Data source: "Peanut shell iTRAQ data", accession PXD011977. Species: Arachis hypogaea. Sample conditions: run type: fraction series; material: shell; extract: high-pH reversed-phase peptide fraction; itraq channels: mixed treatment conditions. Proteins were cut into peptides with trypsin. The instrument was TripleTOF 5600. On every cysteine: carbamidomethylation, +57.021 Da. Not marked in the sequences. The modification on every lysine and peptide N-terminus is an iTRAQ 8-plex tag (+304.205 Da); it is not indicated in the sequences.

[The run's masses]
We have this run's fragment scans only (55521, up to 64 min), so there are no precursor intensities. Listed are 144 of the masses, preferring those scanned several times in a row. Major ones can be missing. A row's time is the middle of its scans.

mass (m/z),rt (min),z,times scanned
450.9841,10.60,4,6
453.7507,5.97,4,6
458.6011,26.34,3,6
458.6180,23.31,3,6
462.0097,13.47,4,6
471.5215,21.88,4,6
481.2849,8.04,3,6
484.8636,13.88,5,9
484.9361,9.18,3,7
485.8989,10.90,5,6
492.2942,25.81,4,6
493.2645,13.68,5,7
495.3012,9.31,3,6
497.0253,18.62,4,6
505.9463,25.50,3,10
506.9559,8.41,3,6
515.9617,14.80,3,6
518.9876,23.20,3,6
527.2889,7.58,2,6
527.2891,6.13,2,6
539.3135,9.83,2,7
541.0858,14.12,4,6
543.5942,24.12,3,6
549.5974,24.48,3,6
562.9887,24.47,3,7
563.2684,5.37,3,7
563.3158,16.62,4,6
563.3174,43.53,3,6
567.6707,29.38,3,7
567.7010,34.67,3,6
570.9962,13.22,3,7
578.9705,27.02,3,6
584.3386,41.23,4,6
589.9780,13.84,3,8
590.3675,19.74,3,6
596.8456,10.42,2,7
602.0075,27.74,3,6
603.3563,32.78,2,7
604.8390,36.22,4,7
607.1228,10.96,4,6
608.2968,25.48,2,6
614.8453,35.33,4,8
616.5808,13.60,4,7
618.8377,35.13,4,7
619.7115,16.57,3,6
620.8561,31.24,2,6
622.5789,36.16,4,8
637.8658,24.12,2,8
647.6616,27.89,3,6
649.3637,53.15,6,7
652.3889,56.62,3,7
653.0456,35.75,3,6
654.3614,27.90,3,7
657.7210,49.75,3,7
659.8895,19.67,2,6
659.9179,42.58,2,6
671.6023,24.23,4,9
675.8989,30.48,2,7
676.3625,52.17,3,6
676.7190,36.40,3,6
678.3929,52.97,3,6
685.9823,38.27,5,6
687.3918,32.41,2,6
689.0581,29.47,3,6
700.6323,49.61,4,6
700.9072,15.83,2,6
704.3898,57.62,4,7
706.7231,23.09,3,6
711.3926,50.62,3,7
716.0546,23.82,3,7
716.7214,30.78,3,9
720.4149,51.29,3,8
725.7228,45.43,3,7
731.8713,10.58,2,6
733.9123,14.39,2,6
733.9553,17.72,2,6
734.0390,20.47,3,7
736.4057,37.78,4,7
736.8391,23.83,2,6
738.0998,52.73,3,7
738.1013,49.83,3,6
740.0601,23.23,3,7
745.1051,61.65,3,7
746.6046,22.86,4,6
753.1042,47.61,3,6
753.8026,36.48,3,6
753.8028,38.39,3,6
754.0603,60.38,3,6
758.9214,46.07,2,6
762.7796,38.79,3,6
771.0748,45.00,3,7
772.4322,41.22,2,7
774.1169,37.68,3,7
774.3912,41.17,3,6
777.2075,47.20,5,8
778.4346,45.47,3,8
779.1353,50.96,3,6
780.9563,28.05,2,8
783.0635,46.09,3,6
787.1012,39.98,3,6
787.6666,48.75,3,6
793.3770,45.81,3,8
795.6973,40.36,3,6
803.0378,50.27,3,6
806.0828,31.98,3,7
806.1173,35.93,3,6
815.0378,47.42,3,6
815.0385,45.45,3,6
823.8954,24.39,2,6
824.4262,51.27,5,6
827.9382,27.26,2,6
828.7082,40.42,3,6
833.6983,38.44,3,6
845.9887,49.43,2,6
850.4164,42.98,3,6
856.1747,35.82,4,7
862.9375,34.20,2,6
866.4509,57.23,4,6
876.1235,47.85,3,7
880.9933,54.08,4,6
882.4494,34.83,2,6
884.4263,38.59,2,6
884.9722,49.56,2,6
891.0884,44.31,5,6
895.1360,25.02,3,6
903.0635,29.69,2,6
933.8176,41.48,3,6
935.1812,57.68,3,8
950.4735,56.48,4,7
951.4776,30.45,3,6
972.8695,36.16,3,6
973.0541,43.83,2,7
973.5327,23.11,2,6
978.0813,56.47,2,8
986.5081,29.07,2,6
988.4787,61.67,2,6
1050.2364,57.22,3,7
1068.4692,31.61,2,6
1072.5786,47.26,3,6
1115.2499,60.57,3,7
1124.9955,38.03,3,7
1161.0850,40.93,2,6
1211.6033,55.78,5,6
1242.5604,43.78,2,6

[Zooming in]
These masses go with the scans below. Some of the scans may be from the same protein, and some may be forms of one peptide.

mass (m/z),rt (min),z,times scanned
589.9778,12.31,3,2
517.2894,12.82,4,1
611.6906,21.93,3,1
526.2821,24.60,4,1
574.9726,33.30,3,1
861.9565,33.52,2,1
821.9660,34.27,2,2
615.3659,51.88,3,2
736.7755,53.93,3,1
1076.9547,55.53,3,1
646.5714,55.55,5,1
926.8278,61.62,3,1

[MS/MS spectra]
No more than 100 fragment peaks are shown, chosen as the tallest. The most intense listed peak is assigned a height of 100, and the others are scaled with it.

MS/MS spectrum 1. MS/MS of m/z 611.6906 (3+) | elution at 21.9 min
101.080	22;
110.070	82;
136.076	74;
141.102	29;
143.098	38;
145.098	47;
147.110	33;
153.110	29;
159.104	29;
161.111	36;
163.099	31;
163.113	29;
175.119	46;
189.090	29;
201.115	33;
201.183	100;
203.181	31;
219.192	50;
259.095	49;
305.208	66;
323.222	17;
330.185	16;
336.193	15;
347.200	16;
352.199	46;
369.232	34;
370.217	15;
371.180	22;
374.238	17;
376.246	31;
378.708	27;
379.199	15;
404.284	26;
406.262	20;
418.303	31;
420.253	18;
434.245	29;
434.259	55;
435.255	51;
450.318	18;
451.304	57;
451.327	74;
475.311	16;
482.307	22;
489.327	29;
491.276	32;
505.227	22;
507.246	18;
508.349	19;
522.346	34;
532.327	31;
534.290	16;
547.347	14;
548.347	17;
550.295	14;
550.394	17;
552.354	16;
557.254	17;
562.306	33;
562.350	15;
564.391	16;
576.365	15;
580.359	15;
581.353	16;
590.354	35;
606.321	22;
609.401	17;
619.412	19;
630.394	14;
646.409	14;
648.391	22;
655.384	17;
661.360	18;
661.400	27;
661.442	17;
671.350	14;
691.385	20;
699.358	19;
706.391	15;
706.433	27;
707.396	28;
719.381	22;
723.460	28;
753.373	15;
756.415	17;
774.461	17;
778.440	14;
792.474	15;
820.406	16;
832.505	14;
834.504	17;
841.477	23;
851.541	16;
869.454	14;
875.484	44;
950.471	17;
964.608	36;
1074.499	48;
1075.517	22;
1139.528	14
Call: EQHGLLQQILPPR, probability 90%
Source protein: Uncharacterized protein (Ahy_A10g047580, A0A445B309)
Ions assigned: 110.070: imm(H), 434.259: b1, 175.119: y1, 352.199: y3-NH3, 964.608: y8, 369.232: y3, 562.306: b2, 723.460: y6, 378.708: b4^2, 706.433: y6-NH3, 482.307: y4, 406.262: a1, 834.504: y7-NH3

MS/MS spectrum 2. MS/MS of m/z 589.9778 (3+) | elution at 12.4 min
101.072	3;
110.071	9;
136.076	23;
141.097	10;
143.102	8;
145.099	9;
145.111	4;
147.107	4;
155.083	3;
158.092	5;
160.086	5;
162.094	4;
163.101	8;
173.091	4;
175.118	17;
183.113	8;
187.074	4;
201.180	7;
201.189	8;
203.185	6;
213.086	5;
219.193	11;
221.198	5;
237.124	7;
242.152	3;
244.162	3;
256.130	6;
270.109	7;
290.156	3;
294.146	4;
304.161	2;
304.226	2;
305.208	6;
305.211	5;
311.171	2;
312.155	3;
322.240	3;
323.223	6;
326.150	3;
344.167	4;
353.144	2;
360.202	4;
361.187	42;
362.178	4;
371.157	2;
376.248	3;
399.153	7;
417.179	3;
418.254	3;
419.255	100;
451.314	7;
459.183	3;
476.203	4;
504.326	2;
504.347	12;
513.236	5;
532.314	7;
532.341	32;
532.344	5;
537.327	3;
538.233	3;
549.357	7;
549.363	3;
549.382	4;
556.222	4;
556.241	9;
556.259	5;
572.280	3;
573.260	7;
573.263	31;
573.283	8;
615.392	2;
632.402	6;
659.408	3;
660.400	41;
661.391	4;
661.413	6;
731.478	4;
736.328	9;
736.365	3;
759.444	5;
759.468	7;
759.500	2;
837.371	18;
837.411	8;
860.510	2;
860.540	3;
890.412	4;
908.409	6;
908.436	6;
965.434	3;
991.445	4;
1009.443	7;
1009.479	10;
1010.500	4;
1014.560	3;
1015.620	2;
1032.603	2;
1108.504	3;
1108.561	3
Call: unidentified
A peptide near this m/z would explain some peaks: NLQVTATYPDGQR/3 at m/z 589.65, with 175.118: y1, 360.202: y3, 532.341: b2, 572.280: y5, 660.400: b3, 759.468: b4, 860.510: b5, 1032.603: b7

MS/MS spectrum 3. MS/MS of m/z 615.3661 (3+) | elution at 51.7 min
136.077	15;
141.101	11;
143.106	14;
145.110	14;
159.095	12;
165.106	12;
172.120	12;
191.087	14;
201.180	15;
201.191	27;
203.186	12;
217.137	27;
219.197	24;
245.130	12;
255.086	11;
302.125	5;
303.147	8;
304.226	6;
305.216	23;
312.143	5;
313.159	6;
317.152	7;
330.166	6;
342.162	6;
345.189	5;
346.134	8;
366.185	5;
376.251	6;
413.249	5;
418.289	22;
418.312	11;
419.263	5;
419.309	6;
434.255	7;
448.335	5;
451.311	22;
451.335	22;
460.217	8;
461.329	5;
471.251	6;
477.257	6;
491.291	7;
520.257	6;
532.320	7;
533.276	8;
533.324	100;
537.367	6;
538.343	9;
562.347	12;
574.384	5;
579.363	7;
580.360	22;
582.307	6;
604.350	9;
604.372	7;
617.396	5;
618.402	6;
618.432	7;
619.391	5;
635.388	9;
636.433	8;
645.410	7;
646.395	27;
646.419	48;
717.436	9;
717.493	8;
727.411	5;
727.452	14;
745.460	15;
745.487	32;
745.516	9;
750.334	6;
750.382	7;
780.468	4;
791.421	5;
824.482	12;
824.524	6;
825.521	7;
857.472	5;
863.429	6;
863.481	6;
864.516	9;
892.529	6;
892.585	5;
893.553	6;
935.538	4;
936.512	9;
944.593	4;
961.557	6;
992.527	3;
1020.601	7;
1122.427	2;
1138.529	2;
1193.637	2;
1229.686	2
Call: LDLVFQPFEK, probability 99%
Source protein: 3-hydroxyisobutyryl-CoA hydrolase (Ahy_A10g050669, A0A445BA00)
Ions assigned: 533.324: b2, 646.419: b3, 745.487: b4, 418.289: b1, 451.311: y1, 580.360: y2, 727.452: b4-H2O, 824.482: y4, 562.347: y2-H2O, 1020.601: b6, 892.529: b5, 520.257: FQPF internal, 618.402: a3

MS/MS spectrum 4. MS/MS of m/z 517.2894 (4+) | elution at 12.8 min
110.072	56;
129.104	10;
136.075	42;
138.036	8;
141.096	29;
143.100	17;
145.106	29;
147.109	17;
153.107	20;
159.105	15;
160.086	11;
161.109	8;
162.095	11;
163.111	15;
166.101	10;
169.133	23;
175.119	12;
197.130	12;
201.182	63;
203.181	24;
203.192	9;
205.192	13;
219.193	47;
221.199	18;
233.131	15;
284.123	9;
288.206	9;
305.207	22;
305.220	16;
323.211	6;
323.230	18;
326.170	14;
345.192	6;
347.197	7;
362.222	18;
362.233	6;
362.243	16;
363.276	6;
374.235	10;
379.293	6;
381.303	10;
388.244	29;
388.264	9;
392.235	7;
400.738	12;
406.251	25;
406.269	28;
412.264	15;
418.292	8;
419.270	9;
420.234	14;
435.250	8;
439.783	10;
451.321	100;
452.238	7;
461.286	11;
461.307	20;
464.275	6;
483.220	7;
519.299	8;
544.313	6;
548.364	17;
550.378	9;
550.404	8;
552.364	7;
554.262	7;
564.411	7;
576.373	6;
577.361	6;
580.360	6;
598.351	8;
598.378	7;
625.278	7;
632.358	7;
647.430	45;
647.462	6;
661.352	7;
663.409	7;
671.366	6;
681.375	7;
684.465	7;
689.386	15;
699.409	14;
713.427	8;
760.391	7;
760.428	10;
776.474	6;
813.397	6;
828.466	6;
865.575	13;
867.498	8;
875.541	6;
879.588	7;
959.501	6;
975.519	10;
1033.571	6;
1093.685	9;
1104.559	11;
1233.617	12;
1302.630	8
Call: TPEGAQAALM(+15.99)EPVK, probability 90%
Source protein: RRM domain-containing protein (Ahy_A03g014797, A0A445DYM4)
Ions assigned: 451.321: y1, 647.430: y3, 689.386: b4, 760.428: b5, 550.378: y2, 632.358: b3, 959.501: b7, 776.474: y4, 671.366: b4-H2O, 1033.571: precursor^2

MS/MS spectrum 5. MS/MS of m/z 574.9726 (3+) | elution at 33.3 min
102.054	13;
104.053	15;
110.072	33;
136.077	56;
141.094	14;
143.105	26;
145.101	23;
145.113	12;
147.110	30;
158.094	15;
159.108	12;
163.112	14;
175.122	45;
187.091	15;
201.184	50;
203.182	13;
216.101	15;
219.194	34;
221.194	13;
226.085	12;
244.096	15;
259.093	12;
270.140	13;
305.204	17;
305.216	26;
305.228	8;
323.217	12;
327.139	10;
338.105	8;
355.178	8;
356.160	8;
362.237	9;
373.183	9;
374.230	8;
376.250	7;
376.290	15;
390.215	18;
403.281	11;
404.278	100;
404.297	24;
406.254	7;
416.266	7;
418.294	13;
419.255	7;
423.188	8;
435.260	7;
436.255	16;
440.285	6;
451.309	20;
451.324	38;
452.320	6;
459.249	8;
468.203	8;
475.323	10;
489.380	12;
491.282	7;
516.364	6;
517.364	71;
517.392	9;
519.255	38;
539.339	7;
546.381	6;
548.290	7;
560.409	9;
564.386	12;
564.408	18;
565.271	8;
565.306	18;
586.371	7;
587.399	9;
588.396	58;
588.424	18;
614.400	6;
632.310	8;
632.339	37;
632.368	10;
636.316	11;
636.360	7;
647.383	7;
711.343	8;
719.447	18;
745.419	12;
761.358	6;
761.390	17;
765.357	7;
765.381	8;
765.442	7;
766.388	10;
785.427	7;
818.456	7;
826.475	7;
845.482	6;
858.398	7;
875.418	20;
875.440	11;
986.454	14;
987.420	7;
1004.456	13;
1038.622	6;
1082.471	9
Call: VLAMENELEQSR, probability 99%
Source protein: Peroxisomal and mitochondrial division factor (Ahy_A07g031388, A0A445C3P1)
Ions assigned: 404.278: b1, 517.364: b2, 588.396: b3, 175.122: y1, 519.255: y4, 632.339: y5, 305.216: tag ion, 875.418: y7, 719.447: b4, 390.215: y3, 761.390: y6, 104.053: imm(M), 158.094: y1-NH3, 376.290: a1, 986.454: y8-H2O, 1004.456: y8, 560.409: a3, 373.183: y3-NH3, 858.398: y7-NH3, 987.420: y8-NH3

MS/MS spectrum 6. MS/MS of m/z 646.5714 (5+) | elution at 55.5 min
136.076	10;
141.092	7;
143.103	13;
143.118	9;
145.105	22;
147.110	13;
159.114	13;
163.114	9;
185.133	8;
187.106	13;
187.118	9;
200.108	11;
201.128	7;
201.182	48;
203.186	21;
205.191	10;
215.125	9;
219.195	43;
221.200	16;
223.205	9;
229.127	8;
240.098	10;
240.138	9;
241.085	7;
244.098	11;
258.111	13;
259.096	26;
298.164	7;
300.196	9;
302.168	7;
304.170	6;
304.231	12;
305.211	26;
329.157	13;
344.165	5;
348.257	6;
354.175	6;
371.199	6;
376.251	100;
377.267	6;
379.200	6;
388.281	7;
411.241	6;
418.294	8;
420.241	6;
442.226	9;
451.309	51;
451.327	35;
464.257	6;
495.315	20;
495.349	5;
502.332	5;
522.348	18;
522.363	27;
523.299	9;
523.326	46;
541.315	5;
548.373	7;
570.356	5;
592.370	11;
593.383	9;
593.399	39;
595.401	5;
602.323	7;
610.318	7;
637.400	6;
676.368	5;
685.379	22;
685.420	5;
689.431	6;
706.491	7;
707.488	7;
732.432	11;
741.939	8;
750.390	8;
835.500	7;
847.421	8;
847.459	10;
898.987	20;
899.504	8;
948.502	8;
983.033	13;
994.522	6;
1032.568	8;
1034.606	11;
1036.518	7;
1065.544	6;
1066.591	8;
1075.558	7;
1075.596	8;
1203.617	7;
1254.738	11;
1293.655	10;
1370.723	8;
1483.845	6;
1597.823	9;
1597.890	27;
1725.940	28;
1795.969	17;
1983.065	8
Call: AFPSKDDLDQAVSVLAQEIAAK, probability 99%
Source protein: Delta(3,5)-Delta(2,4)-dienoyl-CoA isomerase (Ahy_A09g041696, A0A445BDI0)
Ions assigned: 376.251: b1, 523.326: b2, 593.399: y3, 1725.940: b10, 1597.890: b9, 305.211: tag ion, 685.379: b7^2, 495.315: a2, 898.987: b11^2, 522.348: y2, 983.033: b13-H2O^2, 1034.606: y7, 592.370: a3, 1254.738: b6, 1983.065: b13, 1032.568: b14-H2O^2, 948.502: b12^2, 750.390: SKDD internal, 348.257: a1, 570.356: b5^2, 676.368: b7-H2O^2

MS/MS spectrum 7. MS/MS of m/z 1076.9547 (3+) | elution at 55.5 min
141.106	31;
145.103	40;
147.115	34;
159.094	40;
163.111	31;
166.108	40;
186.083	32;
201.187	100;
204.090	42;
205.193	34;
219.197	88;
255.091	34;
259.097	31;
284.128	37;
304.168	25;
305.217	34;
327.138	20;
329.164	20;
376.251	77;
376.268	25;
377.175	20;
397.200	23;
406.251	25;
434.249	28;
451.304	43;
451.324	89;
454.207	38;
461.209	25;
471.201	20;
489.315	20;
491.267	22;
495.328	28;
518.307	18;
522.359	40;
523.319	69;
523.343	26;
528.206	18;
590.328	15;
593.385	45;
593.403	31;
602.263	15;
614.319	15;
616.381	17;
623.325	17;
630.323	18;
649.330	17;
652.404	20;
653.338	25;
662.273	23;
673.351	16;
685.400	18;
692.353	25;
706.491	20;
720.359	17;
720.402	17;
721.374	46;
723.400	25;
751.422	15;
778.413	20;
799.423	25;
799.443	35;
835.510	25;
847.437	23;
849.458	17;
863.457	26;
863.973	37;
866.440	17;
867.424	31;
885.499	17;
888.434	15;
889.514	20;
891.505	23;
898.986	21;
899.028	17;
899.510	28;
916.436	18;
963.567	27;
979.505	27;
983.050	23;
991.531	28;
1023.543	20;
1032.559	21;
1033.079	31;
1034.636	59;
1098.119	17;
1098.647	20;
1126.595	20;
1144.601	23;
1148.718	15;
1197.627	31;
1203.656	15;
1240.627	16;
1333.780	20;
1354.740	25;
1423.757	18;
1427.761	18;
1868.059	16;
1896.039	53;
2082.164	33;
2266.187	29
The same neutral mass as scan 6, in a different charge state and at about the same time. Recurring here: that scan's b1, b2, b11^2, y2 and y3.
Call: AFPSKDDLDQAVSVLAQEIAAK, probability 99%
Source protein: Delta(3,5)-Delta(2,4)-dienoyl-CoA isomerase (Ahy_A09g041696, A0A445BDI0)
Ions assigned: 451.324: y1, 376.251: b1, 523.319: b2, 1896.039: b12, 593.385: y3, 522.359: y2, 799.443: b9^2, 2082.164: b14, 495.328: a2, 963.567: y6, 863.457: b10^2, 835.510: y5, 983.050: b13-H2O^2, 1032.559: b14-H2O^2, 898.986: b11^2, 1333.780: y10, 1098.119: b15^2

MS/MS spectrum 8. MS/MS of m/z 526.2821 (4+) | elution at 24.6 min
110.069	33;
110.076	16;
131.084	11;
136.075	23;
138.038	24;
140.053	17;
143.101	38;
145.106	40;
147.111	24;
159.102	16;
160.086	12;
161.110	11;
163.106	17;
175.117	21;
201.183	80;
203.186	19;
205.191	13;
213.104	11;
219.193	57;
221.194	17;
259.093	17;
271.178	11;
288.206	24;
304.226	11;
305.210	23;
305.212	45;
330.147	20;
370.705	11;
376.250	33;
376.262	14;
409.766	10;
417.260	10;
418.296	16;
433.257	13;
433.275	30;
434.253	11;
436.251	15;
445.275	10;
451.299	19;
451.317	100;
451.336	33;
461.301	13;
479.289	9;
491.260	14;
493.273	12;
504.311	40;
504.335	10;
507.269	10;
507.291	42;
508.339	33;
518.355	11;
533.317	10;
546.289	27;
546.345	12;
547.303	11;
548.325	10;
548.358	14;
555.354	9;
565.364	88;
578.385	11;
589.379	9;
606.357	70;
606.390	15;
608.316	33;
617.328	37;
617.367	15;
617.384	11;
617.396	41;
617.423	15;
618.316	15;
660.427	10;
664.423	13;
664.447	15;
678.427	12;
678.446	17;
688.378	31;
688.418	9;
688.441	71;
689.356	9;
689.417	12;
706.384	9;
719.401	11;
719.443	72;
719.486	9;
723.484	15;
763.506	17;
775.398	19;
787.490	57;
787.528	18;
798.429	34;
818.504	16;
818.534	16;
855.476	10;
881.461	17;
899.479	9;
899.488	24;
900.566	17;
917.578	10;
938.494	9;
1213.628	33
Call: LQHDTISDISAAEELR, probability 90%
Source protein: Peroxisomal and mitochondrial division factor (Ahy_A07g031388, A0A445C3P1)
Ions assigned: 305.212: tag ion, 617.328: y5, 798.429: b4, 110.069: imm(H), 546.289: y4, 899.488: b5, 288.206: y2, 175.117: y1, 775.398: y7, 881.461: b5-H2O, 418.296: b1, 546.345: b2, 518.355: a2, 271.178: y2-NH3

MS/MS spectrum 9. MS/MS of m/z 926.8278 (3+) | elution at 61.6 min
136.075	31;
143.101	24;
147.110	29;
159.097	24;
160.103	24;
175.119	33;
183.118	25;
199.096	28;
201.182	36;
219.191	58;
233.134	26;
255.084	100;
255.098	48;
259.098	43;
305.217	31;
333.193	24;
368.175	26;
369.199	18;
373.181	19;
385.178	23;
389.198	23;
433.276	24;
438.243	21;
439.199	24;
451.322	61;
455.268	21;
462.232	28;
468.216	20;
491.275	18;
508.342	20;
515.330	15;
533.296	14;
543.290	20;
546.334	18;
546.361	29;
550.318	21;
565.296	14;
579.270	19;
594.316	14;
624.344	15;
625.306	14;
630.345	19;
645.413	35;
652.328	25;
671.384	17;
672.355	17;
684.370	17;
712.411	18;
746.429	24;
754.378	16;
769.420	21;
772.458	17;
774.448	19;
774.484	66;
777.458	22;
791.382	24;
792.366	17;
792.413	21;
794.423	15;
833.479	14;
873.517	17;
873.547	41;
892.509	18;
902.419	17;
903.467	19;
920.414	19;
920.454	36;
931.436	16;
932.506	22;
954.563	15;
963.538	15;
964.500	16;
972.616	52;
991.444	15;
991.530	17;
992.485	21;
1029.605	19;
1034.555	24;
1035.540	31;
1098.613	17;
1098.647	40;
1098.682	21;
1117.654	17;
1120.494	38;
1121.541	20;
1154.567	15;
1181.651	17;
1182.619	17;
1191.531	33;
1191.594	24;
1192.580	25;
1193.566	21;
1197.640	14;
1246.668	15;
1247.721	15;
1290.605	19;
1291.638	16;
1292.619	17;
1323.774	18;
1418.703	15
Call: QIVEVVGSMLQVAEAESLEEGTR, probability 99%
Source protein: TOG domain-containing protein (Ahy_B06g084214, A0A444YRE2)
Ions assigned: 972.616: b6, 873.547: b5, 1098.647: b8-H2O, 1120.494: y10, 645.413: b3, 175.119: y1, 1191.531: y11, 546.361: b2, 462.232: y4, 791.382: y7, 433.276: b1, 333.193: y3, 920.414: y8, 1029.605: b7, 1290.605: y12, 902.419: y8-H2O, 1247.721: b9, 1418.703: y13

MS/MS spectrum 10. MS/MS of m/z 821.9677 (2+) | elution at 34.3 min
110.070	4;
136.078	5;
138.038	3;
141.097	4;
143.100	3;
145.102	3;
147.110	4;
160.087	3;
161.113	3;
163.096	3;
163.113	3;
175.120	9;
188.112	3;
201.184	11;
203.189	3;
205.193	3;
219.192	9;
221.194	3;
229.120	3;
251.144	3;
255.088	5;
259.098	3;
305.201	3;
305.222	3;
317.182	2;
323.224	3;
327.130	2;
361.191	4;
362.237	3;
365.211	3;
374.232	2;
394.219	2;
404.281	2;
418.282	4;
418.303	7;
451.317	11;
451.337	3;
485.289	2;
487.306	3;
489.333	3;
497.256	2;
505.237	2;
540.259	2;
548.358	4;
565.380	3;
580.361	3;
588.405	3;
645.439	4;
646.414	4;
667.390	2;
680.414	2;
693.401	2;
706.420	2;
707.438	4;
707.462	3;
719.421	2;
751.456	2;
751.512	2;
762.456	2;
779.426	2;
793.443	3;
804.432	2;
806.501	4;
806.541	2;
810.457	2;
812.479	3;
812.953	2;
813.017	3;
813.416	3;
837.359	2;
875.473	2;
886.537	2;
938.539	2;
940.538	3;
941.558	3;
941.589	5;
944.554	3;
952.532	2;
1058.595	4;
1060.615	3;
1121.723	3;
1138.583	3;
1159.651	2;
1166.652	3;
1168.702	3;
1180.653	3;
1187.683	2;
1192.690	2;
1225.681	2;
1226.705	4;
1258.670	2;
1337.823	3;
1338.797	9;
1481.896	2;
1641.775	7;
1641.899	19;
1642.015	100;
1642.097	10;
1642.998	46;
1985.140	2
Call: unassigned

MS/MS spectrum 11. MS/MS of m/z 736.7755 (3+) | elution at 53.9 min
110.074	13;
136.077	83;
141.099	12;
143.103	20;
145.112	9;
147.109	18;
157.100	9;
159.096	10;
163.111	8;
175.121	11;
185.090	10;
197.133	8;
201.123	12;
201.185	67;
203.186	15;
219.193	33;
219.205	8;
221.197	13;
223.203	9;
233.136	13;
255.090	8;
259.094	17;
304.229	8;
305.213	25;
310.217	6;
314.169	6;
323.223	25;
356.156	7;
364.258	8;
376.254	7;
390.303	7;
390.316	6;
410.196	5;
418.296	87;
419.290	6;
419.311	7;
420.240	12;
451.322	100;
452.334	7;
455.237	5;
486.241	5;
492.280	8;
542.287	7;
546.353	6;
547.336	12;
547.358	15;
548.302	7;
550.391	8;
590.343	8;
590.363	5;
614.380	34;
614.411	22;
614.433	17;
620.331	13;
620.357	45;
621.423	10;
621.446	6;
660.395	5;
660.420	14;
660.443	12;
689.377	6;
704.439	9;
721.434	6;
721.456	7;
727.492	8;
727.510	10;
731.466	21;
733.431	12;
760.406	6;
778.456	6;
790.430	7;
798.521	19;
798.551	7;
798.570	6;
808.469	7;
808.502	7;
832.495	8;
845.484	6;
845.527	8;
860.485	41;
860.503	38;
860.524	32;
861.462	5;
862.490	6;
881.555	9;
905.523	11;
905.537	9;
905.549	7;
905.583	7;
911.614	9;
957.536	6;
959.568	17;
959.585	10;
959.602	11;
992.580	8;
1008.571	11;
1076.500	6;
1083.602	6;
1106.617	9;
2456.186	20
Call: LPVLALVDSDPYGLK, probability 99%
Source protein: DNA topoisomerase 6 subunit A (TOP6A, A0A444XYN0)
Ions assigned: 451.322: y1, 418.296: b1, 136.077: imm(Y), 305.213: tag ion, 614.411: b3, 727.510: b4, 621.423: y3, 881.555: y5, 911.614: b6, 390.303: a1, 798.551: b5, 1083.602: y7

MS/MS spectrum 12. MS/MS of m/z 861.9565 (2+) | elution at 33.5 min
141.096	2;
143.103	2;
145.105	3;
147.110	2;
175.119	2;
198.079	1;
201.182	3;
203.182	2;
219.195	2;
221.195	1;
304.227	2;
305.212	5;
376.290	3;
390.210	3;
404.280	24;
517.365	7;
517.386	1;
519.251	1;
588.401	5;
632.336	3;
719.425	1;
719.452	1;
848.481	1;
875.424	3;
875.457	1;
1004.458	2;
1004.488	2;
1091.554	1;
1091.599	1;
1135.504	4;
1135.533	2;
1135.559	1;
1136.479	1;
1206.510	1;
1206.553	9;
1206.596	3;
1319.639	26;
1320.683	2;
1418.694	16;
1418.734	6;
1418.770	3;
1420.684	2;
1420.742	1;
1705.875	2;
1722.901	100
Same neutral mass as scan 5, in a different charge state and at about the same time. The peaks in common include scan 5's b3, b4, y1, y3, y4, y5, y7 and y8.
Call: VLAMENELEQSR, probability 99%
Source protein: Peroxisomal and mitochondrial division factor (Ahy_A07g031388, A0A445C3P1)
Ions assigned: 1722.901: precursor, 1319.639: y11, 404.280: b1, 1206.553: y10, 517.365: b2, 588.401: b3, 305.212: tag ion, 1135.504: y9, 875.424: y7, 390.210: y3, 632.336: y5, 376.290: a1, 175.119: y1, 1004.458: y8, 848.481: b5, 719.452: b4, 519.251: y4

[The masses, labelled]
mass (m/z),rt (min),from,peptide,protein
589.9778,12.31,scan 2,unlabelled,-
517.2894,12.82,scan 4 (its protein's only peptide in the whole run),TPEGAQAALM(+15.99)EPVK,RRM domain-containing protein (A0A445DYM4) (rests on one peptide)
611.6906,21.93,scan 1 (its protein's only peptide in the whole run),EQHGLLQQILPPR,Uncharacterized protein (A0A445B309) (rests on one peptide)
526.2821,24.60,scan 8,LQHDTISDISAAEELR,Peroxisomal and mitochondrial division factor (A0A445C3P1)
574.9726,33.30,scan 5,VLAMENELEQSR,Peroxisomal and mitochondrial division factor (A0A445C3P1)
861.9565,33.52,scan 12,VLAMENELEQSR,Peroxisomal and mitochondrial division factor (A0A445C3P1)
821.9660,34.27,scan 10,unlabelled,-
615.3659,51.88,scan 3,LDLVFQPFEK,3-hydroxyisobutyryl-CoA hydrolase (A0A445BA00)
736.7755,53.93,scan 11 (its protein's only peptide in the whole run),LPVLALVDSDPYGLK,TOP6A (rests on one peptide)
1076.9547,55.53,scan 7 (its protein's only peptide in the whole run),AFPSKDDLDQAVSVLAQEIAAK,"Delta(3,5)-Delta(2,4)-dienoyl-CoA isomerase (A0A445BDI0) (rests on one peptide)"
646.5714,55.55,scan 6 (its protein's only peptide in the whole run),AFPSKDDLDQAVSVLAQEIAAK,"Delta(3,5)-Delta(2,4)-dienoyl-CoA isomerase (A0A445BDI0) (rests on one peptide)"
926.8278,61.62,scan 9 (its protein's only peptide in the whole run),QIVEVVGSMLQVAEAESLEEGTR,TOG domain-containing protein (A0A444YRE2) (rests on one peptide)

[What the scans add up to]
- Scans 5, 8 and 12: 2 peptides of Peroxisomal and mitochondrial division factor (Ahy_A07g031388, A0A445C3P1). These scans cover residues 58-69 and 92-107 of its 298 residues.